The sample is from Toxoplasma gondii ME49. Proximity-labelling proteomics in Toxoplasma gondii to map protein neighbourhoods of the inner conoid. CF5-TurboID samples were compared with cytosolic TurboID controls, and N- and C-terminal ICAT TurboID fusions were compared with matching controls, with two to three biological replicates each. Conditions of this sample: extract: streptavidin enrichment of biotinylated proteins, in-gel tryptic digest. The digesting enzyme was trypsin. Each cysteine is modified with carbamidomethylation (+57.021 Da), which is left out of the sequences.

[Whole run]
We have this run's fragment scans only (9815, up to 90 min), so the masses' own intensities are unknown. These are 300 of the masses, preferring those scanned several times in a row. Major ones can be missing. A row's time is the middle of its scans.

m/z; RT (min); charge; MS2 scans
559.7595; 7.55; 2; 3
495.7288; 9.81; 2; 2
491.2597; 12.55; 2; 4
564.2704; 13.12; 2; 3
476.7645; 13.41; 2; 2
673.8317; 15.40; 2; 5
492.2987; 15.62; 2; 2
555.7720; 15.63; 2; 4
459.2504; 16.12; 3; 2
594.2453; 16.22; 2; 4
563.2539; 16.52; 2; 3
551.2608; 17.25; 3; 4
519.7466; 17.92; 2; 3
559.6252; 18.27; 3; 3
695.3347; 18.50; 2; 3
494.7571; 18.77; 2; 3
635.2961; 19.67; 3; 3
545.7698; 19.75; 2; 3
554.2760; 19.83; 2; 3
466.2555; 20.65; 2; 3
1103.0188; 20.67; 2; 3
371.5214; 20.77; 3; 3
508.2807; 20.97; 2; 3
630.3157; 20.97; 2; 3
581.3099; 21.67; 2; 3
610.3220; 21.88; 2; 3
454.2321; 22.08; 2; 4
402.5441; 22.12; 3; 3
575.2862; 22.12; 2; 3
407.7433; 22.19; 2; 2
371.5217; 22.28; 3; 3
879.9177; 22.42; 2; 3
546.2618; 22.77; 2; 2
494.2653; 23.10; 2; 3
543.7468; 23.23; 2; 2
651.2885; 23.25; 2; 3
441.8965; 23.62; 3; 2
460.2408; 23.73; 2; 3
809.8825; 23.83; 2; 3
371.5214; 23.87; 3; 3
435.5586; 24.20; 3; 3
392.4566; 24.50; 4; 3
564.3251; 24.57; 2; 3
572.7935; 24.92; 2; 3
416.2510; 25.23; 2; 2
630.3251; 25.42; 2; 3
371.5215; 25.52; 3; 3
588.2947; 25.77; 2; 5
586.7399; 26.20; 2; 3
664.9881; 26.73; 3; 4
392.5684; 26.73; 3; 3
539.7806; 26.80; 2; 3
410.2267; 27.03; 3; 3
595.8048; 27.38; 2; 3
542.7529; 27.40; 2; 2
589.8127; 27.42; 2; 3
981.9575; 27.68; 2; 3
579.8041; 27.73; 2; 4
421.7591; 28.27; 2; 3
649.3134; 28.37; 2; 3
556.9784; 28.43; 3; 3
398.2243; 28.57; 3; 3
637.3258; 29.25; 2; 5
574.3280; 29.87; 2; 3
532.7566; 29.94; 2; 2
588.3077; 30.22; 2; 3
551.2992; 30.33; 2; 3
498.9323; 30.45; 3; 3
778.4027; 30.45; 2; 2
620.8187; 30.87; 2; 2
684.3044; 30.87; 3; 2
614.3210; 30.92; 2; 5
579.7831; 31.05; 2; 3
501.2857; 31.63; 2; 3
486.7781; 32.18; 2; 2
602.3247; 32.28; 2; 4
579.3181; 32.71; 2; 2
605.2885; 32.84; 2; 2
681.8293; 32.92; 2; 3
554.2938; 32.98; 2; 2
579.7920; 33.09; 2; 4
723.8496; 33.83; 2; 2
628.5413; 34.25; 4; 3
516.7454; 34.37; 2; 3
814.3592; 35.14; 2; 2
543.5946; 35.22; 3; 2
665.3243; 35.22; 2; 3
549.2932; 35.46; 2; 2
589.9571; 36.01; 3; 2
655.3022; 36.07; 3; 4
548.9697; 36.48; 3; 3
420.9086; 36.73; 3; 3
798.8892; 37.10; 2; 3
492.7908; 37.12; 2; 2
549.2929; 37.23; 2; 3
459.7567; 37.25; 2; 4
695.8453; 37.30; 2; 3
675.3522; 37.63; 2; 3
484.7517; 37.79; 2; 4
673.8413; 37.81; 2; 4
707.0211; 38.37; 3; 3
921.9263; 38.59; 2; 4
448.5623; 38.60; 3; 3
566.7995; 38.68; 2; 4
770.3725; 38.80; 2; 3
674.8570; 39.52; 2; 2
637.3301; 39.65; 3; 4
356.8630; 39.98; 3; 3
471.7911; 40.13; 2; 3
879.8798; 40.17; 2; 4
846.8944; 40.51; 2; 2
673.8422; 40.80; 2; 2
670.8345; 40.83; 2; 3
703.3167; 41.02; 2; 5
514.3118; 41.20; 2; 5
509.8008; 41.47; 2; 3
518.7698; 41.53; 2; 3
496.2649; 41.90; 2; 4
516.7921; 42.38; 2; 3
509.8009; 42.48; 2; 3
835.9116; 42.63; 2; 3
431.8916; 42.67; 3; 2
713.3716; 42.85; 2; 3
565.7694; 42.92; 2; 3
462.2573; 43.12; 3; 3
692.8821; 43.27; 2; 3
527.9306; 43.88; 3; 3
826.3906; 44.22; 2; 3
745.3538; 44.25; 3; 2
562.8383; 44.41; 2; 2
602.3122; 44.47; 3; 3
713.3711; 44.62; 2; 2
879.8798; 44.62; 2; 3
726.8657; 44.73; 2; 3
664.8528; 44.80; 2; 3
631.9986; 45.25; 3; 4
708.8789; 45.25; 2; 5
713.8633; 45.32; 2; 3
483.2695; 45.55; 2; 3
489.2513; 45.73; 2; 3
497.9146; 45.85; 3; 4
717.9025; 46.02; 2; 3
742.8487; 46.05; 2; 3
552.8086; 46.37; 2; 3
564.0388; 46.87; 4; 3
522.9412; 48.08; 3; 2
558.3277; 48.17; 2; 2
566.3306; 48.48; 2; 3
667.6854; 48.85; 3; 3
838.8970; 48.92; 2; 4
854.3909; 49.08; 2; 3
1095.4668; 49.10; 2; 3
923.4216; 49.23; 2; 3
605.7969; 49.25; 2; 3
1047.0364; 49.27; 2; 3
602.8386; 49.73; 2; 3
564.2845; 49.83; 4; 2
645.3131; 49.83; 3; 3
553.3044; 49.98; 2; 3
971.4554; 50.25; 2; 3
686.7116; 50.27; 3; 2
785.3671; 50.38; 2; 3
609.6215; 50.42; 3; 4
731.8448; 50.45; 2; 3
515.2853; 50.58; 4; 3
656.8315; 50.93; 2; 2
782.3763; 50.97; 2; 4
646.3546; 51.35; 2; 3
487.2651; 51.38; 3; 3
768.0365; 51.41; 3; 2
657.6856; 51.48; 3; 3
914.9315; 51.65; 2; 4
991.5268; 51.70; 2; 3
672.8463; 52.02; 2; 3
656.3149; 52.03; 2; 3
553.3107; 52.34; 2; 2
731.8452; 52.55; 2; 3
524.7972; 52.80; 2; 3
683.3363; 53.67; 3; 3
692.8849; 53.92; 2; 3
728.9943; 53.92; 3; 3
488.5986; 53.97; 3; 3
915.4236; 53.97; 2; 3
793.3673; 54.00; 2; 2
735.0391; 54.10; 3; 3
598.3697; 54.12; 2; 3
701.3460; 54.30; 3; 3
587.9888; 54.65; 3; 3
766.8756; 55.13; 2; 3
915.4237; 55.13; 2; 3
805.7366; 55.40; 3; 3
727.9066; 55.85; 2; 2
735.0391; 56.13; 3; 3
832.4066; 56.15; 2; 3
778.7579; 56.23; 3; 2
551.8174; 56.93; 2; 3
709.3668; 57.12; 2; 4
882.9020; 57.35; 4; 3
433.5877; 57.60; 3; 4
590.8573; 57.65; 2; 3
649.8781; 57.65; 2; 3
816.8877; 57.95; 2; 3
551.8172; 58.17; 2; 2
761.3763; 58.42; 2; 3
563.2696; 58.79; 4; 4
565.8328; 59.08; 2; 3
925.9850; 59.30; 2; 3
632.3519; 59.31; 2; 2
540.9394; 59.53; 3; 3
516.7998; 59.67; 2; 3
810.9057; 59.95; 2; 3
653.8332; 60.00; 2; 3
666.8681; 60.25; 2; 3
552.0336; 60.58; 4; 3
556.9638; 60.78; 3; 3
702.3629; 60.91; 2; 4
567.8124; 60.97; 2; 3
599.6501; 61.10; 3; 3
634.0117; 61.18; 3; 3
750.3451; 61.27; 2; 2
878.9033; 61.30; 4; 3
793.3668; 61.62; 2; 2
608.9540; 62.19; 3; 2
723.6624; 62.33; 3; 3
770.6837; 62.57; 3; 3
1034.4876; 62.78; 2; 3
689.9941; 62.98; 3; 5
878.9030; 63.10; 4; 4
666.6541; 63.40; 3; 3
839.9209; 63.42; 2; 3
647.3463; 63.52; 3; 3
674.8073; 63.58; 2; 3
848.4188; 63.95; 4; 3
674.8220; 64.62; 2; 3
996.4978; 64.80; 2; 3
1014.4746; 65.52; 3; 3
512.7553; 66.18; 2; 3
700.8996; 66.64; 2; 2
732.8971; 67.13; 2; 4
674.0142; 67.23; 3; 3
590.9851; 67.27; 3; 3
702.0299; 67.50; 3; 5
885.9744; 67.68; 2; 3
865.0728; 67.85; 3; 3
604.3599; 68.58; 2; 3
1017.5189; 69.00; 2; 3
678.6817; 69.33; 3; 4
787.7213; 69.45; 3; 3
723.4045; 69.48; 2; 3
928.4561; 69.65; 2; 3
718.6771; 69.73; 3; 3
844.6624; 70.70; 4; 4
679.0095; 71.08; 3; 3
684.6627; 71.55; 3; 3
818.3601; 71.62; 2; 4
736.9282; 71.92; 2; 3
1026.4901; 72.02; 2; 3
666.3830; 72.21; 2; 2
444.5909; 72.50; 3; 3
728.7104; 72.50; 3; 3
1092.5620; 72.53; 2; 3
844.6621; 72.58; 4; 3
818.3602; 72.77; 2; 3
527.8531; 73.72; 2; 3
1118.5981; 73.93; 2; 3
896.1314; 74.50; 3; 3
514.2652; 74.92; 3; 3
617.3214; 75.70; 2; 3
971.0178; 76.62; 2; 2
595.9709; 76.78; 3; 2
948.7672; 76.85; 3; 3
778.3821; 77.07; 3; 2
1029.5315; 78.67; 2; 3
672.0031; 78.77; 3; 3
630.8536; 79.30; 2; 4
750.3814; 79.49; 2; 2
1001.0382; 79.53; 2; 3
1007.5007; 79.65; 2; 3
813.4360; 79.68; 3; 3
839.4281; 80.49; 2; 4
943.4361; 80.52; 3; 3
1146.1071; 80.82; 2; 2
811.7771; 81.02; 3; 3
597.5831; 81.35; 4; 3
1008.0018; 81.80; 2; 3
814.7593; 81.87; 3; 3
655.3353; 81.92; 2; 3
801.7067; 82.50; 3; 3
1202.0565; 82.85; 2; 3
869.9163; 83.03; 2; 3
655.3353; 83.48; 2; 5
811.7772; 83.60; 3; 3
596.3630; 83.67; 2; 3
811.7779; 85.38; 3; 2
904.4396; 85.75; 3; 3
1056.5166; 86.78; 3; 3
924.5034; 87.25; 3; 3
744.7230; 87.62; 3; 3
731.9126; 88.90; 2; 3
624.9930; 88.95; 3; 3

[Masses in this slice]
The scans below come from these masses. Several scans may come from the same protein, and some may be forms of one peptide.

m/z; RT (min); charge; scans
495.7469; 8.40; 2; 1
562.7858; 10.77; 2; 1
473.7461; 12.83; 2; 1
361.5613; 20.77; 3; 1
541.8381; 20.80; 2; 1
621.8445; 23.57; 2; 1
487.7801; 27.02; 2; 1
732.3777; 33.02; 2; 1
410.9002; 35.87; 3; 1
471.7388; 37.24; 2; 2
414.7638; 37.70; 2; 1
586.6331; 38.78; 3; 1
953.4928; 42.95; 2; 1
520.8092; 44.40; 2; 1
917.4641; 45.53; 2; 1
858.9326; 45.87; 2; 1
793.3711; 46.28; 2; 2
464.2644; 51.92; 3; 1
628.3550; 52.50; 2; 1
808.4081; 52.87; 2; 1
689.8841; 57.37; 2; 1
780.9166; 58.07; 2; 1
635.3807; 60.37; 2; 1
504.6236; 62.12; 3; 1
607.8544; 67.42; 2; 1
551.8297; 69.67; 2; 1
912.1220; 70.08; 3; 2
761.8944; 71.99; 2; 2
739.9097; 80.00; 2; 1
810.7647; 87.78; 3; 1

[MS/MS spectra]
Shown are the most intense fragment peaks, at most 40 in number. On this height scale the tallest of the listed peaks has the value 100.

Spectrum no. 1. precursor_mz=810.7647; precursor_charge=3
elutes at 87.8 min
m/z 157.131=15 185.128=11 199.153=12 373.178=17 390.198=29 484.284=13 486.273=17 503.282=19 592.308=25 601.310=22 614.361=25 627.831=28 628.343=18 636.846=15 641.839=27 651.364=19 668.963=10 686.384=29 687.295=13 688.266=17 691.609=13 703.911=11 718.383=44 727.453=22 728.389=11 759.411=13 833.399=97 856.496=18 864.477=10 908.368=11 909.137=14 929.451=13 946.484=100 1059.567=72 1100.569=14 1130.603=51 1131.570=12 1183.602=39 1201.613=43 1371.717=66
Top hit: KLMQLLEEDTVAILDSQLNEK
Conf.: 99%
Ions assigned:
mz,ion
185.128,internal-AI
390.198,y3
486.273,internal-LMQL
503.282,y4
592.308,b10-H2O 2+
601.310,b10 2+
641.839,b11-H2O 2+
727.453,b6
833.399,y7
856.496,b7
929.451,y8-NH3
946.484,y8
1059.567,y9
1100.569,b9
1130.603,y10
1183.602,b10-H2O
1201.613,b10
1371.717,b12

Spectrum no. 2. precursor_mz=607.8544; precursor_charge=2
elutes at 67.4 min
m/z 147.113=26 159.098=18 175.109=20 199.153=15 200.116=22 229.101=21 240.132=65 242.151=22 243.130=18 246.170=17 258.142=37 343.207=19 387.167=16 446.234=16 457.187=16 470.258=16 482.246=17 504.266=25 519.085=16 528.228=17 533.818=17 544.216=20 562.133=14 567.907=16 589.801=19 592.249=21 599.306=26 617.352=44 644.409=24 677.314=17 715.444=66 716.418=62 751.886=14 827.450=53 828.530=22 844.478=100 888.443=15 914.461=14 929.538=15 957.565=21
Top hit: GSLIQVIEEVK
Conf.: 99%
Ions assigned:
mz,ion
147.113,y1
240.132,b3-H2O
242.151,internal-IQ
258.142,b3
470.258,internal-QVIE
504.266,y4
617.352,y5
716.418,y6
827.450,y7-NH3
844.478,y7
957.565,y8

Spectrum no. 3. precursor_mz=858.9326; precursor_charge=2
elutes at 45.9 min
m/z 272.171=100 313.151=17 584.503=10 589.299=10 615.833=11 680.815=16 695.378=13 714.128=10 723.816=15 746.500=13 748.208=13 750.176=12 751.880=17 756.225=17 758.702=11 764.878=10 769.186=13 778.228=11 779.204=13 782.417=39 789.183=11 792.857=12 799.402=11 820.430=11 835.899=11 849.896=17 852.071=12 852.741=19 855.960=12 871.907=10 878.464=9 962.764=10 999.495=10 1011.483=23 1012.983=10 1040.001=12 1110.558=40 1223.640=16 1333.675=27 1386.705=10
Top hit: GTTAYLVNDPNAIDPR
Conf.: 90%
Ions assigned:
mz,ion
272.171,y2
313.151,b4-H2O
589.299,b6-H2O
782.417,y7
820.430,b8
1011.483,y9
1110.558,y10
1223.640,y11
1386.705,y12

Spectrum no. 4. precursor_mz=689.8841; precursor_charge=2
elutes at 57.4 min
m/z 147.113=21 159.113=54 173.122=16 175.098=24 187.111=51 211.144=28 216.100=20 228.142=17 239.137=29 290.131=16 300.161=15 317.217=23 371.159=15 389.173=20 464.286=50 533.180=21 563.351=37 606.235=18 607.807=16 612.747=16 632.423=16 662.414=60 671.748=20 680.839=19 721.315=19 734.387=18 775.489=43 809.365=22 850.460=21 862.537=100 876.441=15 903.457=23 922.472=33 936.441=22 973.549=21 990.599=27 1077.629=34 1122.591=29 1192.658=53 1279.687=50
Top hit: VSDSQSIVVFGLK
Conf.: 99%
Ions assigned:
mz,ion
147.113,y1
159.113,a2
187.111,b2
317.217,y3
371.159,b4-H2O
389.173,b4
464.286,y4
563.351,y5
662.414,y6
862.537,y8
990.599,y9
1077.629,y10
1192.658,y11
1279.687,y12

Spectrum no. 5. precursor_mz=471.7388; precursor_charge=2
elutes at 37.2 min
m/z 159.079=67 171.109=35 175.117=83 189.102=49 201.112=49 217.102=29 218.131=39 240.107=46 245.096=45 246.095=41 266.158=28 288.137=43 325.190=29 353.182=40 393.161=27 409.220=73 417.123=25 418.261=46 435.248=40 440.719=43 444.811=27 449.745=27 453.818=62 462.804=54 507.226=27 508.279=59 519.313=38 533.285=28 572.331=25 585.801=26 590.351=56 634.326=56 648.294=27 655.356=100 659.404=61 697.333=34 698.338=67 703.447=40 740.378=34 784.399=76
Top hit: SAEFVSFR
Conf.: 99%
Ions assigned:
mz,ion
159.079,b2
175.117,y1
409.220,y3
508.279,y4
655.356,y5
784.399,y6

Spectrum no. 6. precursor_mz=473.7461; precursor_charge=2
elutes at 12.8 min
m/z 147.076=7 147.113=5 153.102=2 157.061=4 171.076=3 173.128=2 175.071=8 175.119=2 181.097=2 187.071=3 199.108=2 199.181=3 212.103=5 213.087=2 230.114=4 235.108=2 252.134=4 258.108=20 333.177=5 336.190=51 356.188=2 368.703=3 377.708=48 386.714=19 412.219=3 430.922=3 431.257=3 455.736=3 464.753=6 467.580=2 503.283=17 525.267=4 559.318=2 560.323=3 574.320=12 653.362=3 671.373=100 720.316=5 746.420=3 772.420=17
Top hit: SSTPAGLGEK
Conf.: 99%
Ions assigned:
mz,ion
147.076,a2
147.113,y1
157.061,b2-H2O
175.071,b2
181.097,internal-TP-H2O
187.071,internal-GE
199.108,internal-TP
258.108,b3-H2O
333.177,y3
336.190,y7 2+
377.708,y8-H2O 2+
386.714,y8 2+
503.283,y5
525.267,internal-PAGLGE
574.320,y6
653.362,y7-H2O
671.373,y7
772.420,y8

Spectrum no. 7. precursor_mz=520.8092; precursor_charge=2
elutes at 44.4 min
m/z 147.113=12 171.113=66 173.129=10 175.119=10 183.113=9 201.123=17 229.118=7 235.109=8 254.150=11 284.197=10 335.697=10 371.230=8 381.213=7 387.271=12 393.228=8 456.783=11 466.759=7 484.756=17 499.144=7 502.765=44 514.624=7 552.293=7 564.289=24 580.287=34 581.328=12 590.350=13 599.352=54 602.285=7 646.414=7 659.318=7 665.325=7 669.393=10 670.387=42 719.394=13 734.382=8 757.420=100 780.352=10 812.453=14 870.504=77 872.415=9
Top hit: AVLSAPDLVR
Conf.: 99%
Ions assigned:
mz,ion
171.113,b2
173.129,internal-LS-CO
175.119,y1
183.113,internal-LS-H2O
201.123,internal-LS
229.118,internal-DL
284.197,b3
335.697,y6 2+
371.230,b4
387.271,y3
599.352,y5
670.387,y6
757.420,y7
870.504,y8

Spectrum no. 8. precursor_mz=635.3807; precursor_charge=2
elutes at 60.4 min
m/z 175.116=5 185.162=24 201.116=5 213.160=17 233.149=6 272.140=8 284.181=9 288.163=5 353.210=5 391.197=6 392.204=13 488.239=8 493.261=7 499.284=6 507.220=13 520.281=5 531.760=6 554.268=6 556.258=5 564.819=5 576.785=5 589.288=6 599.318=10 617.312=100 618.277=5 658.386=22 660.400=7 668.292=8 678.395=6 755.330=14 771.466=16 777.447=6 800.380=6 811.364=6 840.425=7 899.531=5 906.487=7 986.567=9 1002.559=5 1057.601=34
Top hit: VLASQLGEALLR
Conf.: 99%
Ions assigned:
mz,ion
175.116,y1
185.162,a2
213.160,b2
499.284,b5
658.386,y6
771.466,y7
899.531,y8
986.567,y9
1057.601,y10

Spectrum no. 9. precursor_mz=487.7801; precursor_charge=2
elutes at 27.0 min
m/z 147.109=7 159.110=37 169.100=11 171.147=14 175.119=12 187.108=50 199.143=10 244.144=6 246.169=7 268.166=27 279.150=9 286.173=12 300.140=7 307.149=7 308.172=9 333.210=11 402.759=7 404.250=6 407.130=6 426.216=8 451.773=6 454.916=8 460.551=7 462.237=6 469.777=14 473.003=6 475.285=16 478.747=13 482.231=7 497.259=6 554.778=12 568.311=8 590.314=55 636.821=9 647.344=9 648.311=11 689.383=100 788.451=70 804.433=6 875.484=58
Top hit: VSVVDAASVK
Conf.: 99%
Ions assigned:
mz,ion
159.110,a2
169.100,b2-H2O
187.108,b2
199.143,internal-VV
268.166,b3-H2O
286.173,b3
333.210,y3
404.250,y4
475.285,y5
590.314,y6
689.383,y7
788.451,y8
875.484,y9

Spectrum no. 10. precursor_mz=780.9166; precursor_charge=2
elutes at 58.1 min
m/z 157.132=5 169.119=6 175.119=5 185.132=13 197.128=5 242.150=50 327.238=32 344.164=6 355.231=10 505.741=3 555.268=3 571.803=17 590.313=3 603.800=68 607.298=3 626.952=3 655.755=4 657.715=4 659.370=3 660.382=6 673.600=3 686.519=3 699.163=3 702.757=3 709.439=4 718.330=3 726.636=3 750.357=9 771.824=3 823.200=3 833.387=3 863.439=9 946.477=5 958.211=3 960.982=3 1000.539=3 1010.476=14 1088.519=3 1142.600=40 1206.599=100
Top hit: ALGIPVM[+15.9949]LCSTAGVR
Conf.: 99%
Ions assigned:
mz,ion
157.132,a2
175.119,y1
197.128,internal-PV
242.150,b3
327.238,a4
344.164,internal-PVM[+15.9949]
355.231,b4
505.741,y9 2+
571.803,y11-CH4SO 2+
603.800,y11 2+
750.357,y7
863.439,y8
946.477,y9-CH4SO
1010.476,y9
1142.600,y11-CH4SO
1206.599,y11

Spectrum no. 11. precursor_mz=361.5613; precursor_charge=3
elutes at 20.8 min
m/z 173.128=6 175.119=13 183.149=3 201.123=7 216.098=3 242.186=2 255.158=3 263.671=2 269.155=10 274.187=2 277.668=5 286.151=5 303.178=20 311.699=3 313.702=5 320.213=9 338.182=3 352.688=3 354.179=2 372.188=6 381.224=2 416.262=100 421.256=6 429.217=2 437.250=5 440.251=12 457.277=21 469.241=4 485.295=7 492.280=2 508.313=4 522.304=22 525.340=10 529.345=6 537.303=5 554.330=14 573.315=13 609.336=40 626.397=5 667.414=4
Top hit: LKTNPLLQR
Conf.: 99%
Ions assigned:
mz,ion
175.119,y1
216.098,internal-TN
242.186,b2
269.155,b5-NH3 2+
277.668,b5 2+
286.151,y2-NH3
303.178,y2
313.702,y5 2+
416.262,y3
440.251,b4-NH3
457.277,b4
485.295,y8 2+
529.345,y4
537.303,b5-NH3
554.330,b5
626.397,y5
667.414,b6

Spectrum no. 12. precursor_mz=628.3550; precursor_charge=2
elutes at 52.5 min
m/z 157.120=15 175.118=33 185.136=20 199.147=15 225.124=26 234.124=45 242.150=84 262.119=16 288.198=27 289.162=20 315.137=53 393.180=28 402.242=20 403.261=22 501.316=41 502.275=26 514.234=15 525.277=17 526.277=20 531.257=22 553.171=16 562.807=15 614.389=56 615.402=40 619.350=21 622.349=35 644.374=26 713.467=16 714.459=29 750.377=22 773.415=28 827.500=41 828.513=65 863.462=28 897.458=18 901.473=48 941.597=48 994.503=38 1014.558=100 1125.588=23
Top hit: IQLQELQDLR
Conf.: 99%
Ions assigned:
mz,ion
175.118,y1
225.124,b2-NH3
242.150,b2
562.807,y9-H2O 2+
619.350,precursor-H2O 2+
644.374,y5
773.415,y6
901.473,y7
1014.558,y8
1125.588,y9-NH3

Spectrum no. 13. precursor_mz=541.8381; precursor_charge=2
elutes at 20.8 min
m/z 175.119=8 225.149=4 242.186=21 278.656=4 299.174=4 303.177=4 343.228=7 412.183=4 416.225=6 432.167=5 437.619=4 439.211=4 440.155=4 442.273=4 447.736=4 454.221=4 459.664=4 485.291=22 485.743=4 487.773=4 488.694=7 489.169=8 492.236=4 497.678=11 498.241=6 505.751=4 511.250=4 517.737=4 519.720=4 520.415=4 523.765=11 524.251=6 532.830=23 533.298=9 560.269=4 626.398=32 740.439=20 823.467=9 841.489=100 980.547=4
The same neutral mass as scan 11, at another charge and at about the same time. Recurring here: that scan's b2, y1, y2, y5 and y8 2+.
Top hit: LKTNPLLQR
Conf.: 99%
Ions assigned:
mz,ion
175.119,y1
242.186,b2
303.177,y2
485.291,y8 2+
532.830,precursor-H2O 2+
626.398,y5
740.439,y6
841.489,y7

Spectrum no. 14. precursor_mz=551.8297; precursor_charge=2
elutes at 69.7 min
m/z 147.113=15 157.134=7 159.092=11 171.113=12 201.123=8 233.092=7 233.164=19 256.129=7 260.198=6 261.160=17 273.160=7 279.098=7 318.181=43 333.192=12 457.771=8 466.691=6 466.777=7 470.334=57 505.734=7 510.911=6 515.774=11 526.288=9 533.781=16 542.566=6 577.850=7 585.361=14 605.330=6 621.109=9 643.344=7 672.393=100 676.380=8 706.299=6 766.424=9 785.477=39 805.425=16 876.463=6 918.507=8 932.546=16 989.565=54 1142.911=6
Top hit: LGFLSDPLLK
Conf.: 99%
Ions assigned:
mz,ion
147.113,y1
171.113,b2
201.123,internal-LS
233.164,internal-FL-CO
260.198,y2
261.160,internal-FL
318.181,b3
457.771,y8-H2O 2+
466.777,y8 2+
470.334,y4
585.361,y5
672.393,y6
785.477,y7
932.546,y8
989.565,y9

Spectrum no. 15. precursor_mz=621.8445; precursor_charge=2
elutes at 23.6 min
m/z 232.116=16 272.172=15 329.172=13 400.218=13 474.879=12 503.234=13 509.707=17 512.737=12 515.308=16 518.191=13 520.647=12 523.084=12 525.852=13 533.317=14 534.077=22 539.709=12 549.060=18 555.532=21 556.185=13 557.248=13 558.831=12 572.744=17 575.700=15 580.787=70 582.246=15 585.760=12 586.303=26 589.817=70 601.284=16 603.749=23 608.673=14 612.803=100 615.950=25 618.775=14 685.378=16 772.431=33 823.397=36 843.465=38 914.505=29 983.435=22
Top hit: LSQAASVAAATPR
Conf.: 90%
Ions assigned:
mz,ion
272.172,y2
400.218,b4
772.431,y8
843.465,y9
914.505,y10

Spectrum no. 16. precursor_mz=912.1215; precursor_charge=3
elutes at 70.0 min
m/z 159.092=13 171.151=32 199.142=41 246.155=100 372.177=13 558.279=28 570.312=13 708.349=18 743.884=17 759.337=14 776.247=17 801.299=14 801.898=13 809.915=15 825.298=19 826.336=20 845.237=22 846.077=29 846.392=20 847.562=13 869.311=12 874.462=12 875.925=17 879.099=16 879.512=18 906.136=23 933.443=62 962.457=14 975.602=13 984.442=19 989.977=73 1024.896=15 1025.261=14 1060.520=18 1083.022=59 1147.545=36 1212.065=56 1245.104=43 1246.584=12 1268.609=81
Top hit: VVLEEWLDTYAGKDWESRPVDAR
Conf.: 99%
Ions assigned:
mz,ion
159.092,imm(W)
171.151,a2
199.142,b2
246.155,y2
372.177,internal-LEE
558.279,y9 2+
570.312,b5
708.349,y12 2+
743.884,y13 2+
801.898,b14-NH3 2+
846.077,y21 3+
875.925,y15 2+
879.099,y22 3+
933.443,y16 2+
989.977,y17 2+
1083.022,y18 2+
1147.545,y19 2+
1212.065,y20 2+
1245.104,b21 2+
1268.609,y21 2+

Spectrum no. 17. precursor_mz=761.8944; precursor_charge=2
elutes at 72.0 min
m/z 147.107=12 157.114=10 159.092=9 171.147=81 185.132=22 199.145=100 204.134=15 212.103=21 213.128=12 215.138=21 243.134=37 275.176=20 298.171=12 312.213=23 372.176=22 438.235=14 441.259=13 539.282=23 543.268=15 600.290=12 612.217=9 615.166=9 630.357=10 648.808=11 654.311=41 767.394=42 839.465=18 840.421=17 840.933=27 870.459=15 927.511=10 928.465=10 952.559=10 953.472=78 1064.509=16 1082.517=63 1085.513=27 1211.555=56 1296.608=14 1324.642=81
Top hit: VVLEEWLDTYAGK
Conf.: 99%
Ions assigned:
mz,ion
159.092,imm(W)
171.147,a2
199.145,b2
204.134,y2
215.138,internal-LE-CO
243.134,internal-LE
372.176,internal-LEE
438.235,y4
539.282,y5
654.311,y6
767.394,y7
953.472,y8
1064.509,y9-H2O
1082.517,y9
1211.555,y10
1324.642,y11

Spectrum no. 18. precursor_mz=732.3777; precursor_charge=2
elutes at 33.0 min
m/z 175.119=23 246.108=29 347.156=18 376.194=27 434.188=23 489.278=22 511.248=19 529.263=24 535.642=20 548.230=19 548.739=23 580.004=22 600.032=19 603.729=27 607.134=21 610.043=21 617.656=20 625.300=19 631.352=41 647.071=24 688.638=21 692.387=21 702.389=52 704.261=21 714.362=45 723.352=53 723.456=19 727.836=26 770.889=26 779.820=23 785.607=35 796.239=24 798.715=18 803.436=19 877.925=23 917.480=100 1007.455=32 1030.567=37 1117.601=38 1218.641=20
Top hit: SSATSLNTAAALSGGR
Conf.: 99%
Ions assigned:
mz,ion
175.119,y1
246.108,b3
347.156,b4
376.194,y4
434.188,b5
489.278,y5
529.263,b6-H2O
631.352,y7
702.389,y8
803.436,y9
917.480,y10
1030.567,y11
1117.601,y12
1218.641,y13

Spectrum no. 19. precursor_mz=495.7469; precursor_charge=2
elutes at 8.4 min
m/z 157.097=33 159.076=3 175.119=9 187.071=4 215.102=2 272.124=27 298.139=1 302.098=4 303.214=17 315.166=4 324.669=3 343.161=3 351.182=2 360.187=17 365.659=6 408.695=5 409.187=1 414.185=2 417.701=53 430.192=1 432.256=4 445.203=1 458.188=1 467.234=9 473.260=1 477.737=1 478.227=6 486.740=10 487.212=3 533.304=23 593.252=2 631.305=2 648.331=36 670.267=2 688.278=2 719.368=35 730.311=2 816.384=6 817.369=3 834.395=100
Top hit: GVDADTEKR
Conf.: 99%
Ions assigned:
mz,ion
157.097,b2
159.076,internal-DA-CO
175.119,y1
187.071,internal-DA
215.102,internal-VD
272.124,b3
302.098,internal-DAD
303.214,y2
315.166,a4
324.669,y5 2+
343.161,b4
351.182,y6-H2O 2+
360.187,y6 2+
409.187,y7-NH3 2+
417.701,y7 2+
430.192,a5
432.256,y3
458.188,b5
467.234,y8 2+
486.740,precursor-H2O 2+
533.304,y4
631.305,y5-NH3
648.331,y5
670.267,b7-H2O
688.278,b7
719.368,y6
817.369,y7-NH3
834.395,y7

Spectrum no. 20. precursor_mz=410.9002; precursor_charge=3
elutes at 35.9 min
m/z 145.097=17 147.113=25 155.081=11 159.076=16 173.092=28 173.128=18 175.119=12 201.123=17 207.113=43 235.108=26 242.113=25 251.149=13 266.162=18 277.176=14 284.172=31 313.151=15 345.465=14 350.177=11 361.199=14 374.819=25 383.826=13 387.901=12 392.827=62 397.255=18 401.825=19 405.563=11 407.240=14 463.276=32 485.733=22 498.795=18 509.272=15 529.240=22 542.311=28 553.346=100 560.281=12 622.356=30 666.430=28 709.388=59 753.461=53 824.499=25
Top hit: FSATASLGVIHK
Conf.: 99%
Ions assigned:
mz,ion
145.097,internal-AT-CO
147.113,y1
155.081,internal-AT-H2O
159.076,internal-SA
173.092,internal-AT
173.128,internal-SL-CO
201.123,internal-SL
207.113,a2
235.108,b2
251.149,internal-IH
266.162,y2-H2O
277.176,y5 2+
284.172,y2
397.255,y3
407.240,internal-GVIH
463.276,y9 2+
498.795,y10 2+
542.311,y11 2+
553.346,y5
666.430,y6
753.461,y7
824.499,y8

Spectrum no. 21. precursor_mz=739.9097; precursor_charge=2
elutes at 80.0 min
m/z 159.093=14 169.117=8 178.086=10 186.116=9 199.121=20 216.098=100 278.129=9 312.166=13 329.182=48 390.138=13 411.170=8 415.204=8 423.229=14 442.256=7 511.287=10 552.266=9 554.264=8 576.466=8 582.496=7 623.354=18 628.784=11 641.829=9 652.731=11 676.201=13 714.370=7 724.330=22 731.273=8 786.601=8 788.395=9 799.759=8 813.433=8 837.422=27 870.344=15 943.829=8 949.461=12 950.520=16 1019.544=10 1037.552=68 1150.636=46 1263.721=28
Top hit: SQIISLLTAEFEK
Conf.: 99%
Ions assigned:
mz,ion
216.098,b2
329.182,b3
423.229,y3
511.287,b5-H2O
552.266,y4
623.354,y11-H2O 2+
950.520,y8
1019.544,y9-H2O
1037.552,y9
1150.636,y10
1263.721,y11

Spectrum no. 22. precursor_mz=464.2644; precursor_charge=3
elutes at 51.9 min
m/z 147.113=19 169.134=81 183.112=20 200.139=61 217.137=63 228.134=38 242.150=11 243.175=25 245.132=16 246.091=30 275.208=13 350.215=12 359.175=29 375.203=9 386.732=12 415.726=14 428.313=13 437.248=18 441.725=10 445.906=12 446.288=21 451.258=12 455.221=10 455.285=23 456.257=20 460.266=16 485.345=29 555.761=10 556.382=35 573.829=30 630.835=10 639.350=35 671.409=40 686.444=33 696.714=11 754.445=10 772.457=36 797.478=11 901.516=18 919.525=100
Top hit: LMNIFTDAPLKK
Conf.: 99%
Ions assigned:
mz,ion
147.113,y1
200.139,internal-NI-CO
217.137,a2
228.134,internal-NI
243.175,y4 2+
245.132,b2
246.091,internal-MN
275.208,y2
359.175,b3
375.203,internal-NIF
386.732,y7 2+
451.258,y8-H2O 2+
460.266,y8 2+
485.345,y4
556.382,y5
573.829,y10 2+
630.835,y11-NH3 2+
639.350,y11 2+
671.409,y6
754.445,y7-H2O
772.457,y7
901.516,y8-H2O
919.525,y8

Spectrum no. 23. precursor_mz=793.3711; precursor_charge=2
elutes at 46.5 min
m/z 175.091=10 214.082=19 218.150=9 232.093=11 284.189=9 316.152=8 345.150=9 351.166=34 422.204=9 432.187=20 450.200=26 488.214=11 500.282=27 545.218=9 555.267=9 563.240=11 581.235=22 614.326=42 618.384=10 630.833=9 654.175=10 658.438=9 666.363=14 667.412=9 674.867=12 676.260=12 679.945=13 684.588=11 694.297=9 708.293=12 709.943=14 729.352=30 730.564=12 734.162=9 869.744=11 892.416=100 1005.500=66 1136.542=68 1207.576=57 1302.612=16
Top hit: SSGFAMIYDNPNAAK
Conf.: 99%
Ions assigned:
mz,ion
214.082,b3-H2O
218.150,y2
232.093,b3
422.204,a5
432.187,b5-H2O
450.200,b5
500.282,y5
581.235,b6
614.326,y6
729.352,y7
892.416,y8
1005.500,y9
1136.542,y10
1207.576,y11

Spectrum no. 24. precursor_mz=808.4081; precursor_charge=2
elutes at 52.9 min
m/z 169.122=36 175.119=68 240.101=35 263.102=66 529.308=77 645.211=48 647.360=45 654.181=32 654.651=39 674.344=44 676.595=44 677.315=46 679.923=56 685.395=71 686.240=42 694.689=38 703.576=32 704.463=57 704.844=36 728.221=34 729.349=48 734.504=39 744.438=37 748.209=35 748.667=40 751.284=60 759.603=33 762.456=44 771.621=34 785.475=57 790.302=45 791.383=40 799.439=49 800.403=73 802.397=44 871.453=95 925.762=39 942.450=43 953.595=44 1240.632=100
Top hit: DFLGGPSAAEAAPSGLR
Conf.: 90%
Ions assigned:
mz,ion
175.119,y1
263.102,b2
529.308,y5
871.453,y9
1240.632,y14

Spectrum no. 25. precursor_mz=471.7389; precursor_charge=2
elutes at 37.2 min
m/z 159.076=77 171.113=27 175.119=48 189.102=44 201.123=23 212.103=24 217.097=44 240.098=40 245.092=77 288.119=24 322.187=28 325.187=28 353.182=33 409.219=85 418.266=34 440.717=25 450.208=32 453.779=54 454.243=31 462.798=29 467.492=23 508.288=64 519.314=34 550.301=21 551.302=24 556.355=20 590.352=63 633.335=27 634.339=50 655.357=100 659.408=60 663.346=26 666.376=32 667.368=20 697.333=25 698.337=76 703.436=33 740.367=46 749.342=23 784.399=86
Same precursor as scan 5 and at about the same time. Shared peaks include that scan's b2, y1, y3, y4, y5 and y6.
Top hit: SAEFVSFR
Conf.: 99%
Ions assigned:
mz,ion
159.076,b2
175.119,y1
288.119,b3
322.187,y2
409.219,y3
508.288,y4
655.357,y5
784.399,y6

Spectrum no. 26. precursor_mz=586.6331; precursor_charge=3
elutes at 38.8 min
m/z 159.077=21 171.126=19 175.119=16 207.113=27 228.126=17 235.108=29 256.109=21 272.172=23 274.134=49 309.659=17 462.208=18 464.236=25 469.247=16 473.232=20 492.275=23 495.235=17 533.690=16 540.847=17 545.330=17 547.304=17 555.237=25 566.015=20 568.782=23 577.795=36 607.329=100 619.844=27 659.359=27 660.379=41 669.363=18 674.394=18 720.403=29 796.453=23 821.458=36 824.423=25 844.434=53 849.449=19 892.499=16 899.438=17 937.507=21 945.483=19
Top hit: ASDFVSASTATLPTHPR
Conf.: 99%
Ions assigned:
mz,ion
159.077,b2
175.119,y1
272.172,y2
492.275,y4-H2O
607.329,y5
669.363,y13 2+
821.458,y7
892.499,y8

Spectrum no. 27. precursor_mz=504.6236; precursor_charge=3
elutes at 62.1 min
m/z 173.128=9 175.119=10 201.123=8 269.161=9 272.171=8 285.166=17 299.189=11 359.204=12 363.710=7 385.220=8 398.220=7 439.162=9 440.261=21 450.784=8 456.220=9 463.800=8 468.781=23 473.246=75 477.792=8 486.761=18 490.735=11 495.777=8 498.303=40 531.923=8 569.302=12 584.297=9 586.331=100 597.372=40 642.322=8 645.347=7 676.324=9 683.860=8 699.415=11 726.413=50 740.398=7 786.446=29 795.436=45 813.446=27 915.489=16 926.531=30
Top hit: RLDLVESILNSPR
Conf.: 99%
Ions assigned:
mz,ion
173.128,internal-SI-CO
175.119,y1
201.123,internal-SI
272.171,y2
299.189,b5 2+
359.204,y3
363.710,b6 2+
385.220,b3
398.220,b7-H2O 2+
456.220,y4-NH3
473.246,y4
498.303,b4
569.302,y5-NH3
586.331,y5
597.372,b5
699.415,y6
726.413,b6
786.446,y7
795.436,b7-H2O
813.446,b7
915.489,y8
926.531,b8

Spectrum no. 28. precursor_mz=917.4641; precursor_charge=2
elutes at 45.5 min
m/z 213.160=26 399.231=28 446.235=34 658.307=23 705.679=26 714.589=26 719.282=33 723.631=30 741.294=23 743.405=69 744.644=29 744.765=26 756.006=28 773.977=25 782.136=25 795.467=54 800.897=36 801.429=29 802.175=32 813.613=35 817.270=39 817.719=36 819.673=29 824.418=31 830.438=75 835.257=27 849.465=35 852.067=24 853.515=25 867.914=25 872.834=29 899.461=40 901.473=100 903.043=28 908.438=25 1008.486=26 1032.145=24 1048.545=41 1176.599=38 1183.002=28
Top hit: LVEGMQQFASPTVNANK
Conf.: 99%
Ions assigned:
mz,ion
213.160,b2
446.235,y4
743.405,y7
830.438,y8
901.473,y9
1048.545,y10
1176.599,y11

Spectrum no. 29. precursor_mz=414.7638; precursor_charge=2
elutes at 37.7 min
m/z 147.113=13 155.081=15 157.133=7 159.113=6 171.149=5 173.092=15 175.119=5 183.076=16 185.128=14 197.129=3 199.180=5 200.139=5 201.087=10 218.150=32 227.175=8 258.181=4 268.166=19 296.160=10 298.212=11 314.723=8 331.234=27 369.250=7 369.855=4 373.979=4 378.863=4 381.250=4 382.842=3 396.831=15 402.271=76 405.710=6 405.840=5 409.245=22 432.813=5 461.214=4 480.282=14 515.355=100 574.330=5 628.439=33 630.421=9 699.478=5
Top hit: EAIIALAK
Conf.: 50%
Other possibilities: EAILALAK (confidence 50%)
Ions assigned for the leading candidate:
mz,ion
147.113,y1
157.133,internal-AI-CO
173.092,a2
183.076,b2-H2O
185.128,internal-AI
199.180,internal-II-CO
200.139,y2-H2O
201.087,b2
218.150,y2
227.175,internal-II
258.181,y5 2+
296.160,b3-H2O
298.212,internal-AII
314.723,y6 2+
331.234,y3
369.250,internal-AIIA
402.271,y4
409.245,b4-H2O
480.282,b5-H2O
515.355,y5
628.439,y6
699.478,y7

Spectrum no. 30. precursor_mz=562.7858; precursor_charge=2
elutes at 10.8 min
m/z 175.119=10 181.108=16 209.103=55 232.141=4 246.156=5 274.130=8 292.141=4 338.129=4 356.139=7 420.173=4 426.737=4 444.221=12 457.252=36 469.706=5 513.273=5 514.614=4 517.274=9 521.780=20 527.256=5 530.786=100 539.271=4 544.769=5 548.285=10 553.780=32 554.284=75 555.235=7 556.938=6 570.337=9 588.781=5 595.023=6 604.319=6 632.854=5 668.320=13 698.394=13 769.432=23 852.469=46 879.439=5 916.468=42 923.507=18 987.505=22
Top hit: HAM[+15.9949]AQIPANR
Conf.: 99%
Ions assigned:
mz,ion
175.119,y1
181.108,a2
209.103,b2
292.141,b3-CH4SO
338.129,b3-H2O
356.139,b3
457.252,y4
530.786,precursor-CH4SO 2+
553.780,precursor-H2O 2+
555.235,b5
570.337,y5
604.319,b6-CH4SO
668.320,b6
698.394,y6
769.432,y7
852.469,y8-CH4SO
916.468,y8
923.507,y9-CH4SO
987.505,y9

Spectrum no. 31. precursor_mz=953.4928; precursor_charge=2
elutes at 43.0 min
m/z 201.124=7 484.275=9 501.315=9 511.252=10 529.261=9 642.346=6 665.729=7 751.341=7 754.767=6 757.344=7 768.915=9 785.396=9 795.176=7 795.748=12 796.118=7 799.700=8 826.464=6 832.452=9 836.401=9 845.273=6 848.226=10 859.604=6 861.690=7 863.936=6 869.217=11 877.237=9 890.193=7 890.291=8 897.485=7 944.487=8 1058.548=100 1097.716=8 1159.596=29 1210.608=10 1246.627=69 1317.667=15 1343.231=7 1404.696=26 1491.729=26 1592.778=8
Top hit: ISLTSSASTPEETTGAVVR
Conf.: 99%
Ions assigned:
mz,ion
201.124,b2
484.275,b5-H2O
501.315,y5
642.346,b7-H2O
832.452,y8
944.487,precursor-H2O 2+
1058.548,y10
1159.596,y11
1246.627,y12
1317.667,y13
1404.696,y14
1491.729,y15
1592.778,y16

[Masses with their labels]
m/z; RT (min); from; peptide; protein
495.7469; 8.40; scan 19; GVDADTEKR; NTP3 (or a close relative)
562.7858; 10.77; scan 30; HAM[+15.9949]AQIPANR; 3-oxoacyl-[acyl-carrier-protein] reductase (A0A125YUN8)
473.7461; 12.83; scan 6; SSTPAGLGEK; Uncharacterized protein (A0A125YUC5)
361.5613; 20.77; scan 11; LKTNPLLQR; RPS24
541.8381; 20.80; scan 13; LKTNPLLQR; RPS24
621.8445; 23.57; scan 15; LSQAASVAAATPR; Uncharacterized protein (S8GUV7)
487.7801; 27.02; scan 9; VSVVDAASVK; Uncharacterized protein (A0A125YUC5)
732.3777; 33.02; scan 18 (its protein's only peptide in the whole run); SSATSLNTAAALSGGR; Uncharacterized protein (S8GDJ8) (rests on one peptide)
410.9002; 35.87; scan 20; FSATASLGVIHK; Proteasome/cyclosome repeat-containing protein (S8F830)
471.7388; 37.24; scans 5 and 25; SAEFVSFR; Uncharacterized protein (S8GUV7)
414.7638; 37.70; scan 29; EAIIALAK (I or L uncertain); ROP16
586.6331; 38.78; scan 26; ASDFVSASTATLPTHPR; Uncharacterized protein (S8GUV7)
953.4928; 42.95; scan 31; ISLTSSASTPEETTGAVVR; 4-hydroxy-3-methylbut-2-enyl diphosphate reductase (S8EUV8)
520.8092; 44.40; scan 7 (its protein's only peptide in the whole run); AVLSAPDLVR; Homocysteine s-methyltransferase domain-containing protein (A0A125YXD7) (rests on one peptide)
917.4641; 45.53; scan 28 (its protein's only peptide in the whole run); LVEGMQQFASPTVNANK; Uncharacterized protein (S8GLL7) (rests on one peptide)
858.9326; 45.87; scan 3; GTTAYLVNDPNAIDPR; 4-hydroxy-3-methylbut-2-enyl diphosphate reductase (S8EUV8)
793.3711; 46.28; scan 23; SSGFAMIYDNPNAAK; RPS24
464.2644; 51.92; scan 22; LMNIFTDAPLKK; Phosphatidylinositol 3-and 4-kinase (S8F7T2)
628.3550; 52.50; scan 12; IQLQELQDLR; Uncharacterized protein (S8GUV7)
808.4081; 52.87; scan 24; DFLGGPSAAEAAPSGLR; Uncharacterized protein (S8GUV7)
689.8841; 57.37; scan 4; VSDSQSIVVFGLK; RPS24
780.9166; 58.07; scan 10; ALGIPVM[+15.9949]LCSTAGVR; NTP3 (or a close relative)
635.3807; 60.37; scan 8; VLASQLGEALLR; Uncharacterized protein (S8GUV7)
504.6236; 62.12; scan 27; RLDLVESILNSPR; Proteasome/cyclosome repeat-containing protein (S8F830)
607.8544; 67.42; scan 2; GSLIQVIEEVK; Phosphatidylinositol 3-and 4-kinase (S8F7T2)
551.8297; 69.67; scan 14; LGFLSDPLLK; Transmembrane protein (S8FDY4)
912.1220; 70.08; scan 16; VVLEEWLDTYAGKDWESRPVDAR; NTP3 (or a close relative)
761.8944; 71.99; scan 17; VVLEEWLDTYAGK; NTP3 (or a close relative)
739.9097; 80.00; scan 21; SQIISLLTAEFEK; Proteasome/cyclosome repeat-containing protein (S8F830)
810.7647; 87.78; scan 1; KLMQLLEEDTVAILDSQLNEK; NTP3

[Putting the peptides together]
- Scans 1, 10, 16, 17 and 19: 5 peptides of Nucleoside-triphosphatase 1 (NTP3, Q27893). These scans cover residues 33-41, 114-136, 151-171 and 178-192 of its 628 residues. 4 of the peptides could also come from a close relative.
- Scans 2 and 22: 2 peptides of Phosphatidylinositol 3-and 4-kinase (TGME49_276170, S8F7T2). These scans cover residues 103-114 and 139-149 of its 1228 residues.
- Scans 3 and 31: 2 peptides of 4-hydroxy-3-methylbut-2-enyl diphosphate reductase (TGME49_227420, S8EUV8). These scans cover residues 621-636 and 644-662 of its 718 residues.
- Scans 4, 11, 13 and 23: 3 peptides of 40S ribosomal protein S24 (RPS24, A0A125YKH0). These scans cover residues 146-154, 184-196 and 204-218 of its 267 residues.
- Scans 5, 8, 12, 15, 24, 25 and 26: 6 peptides of Uncharacterized protein (TGME49_208400, S8GUV7). These scans cover residues 775-786, 967-979, 1000-1009, 1631-1647, 1825-1832 and 1950-1966 of its 2067 residues.
- Scans 6 and 9: 2 peptides of Uncharacterized protein (TGME49_209420, A0A125YUC5). These scans cover residues 18-27 and 67-76 of its 250 residues.
- Scans 20, 21 and 27: 3 peptides of Proteasome/cyclosome repeat-containing protein (TGME49_263060, S8F830). These scans cover residues 208-220, 254-266 and 500-511 of its 1156 residues.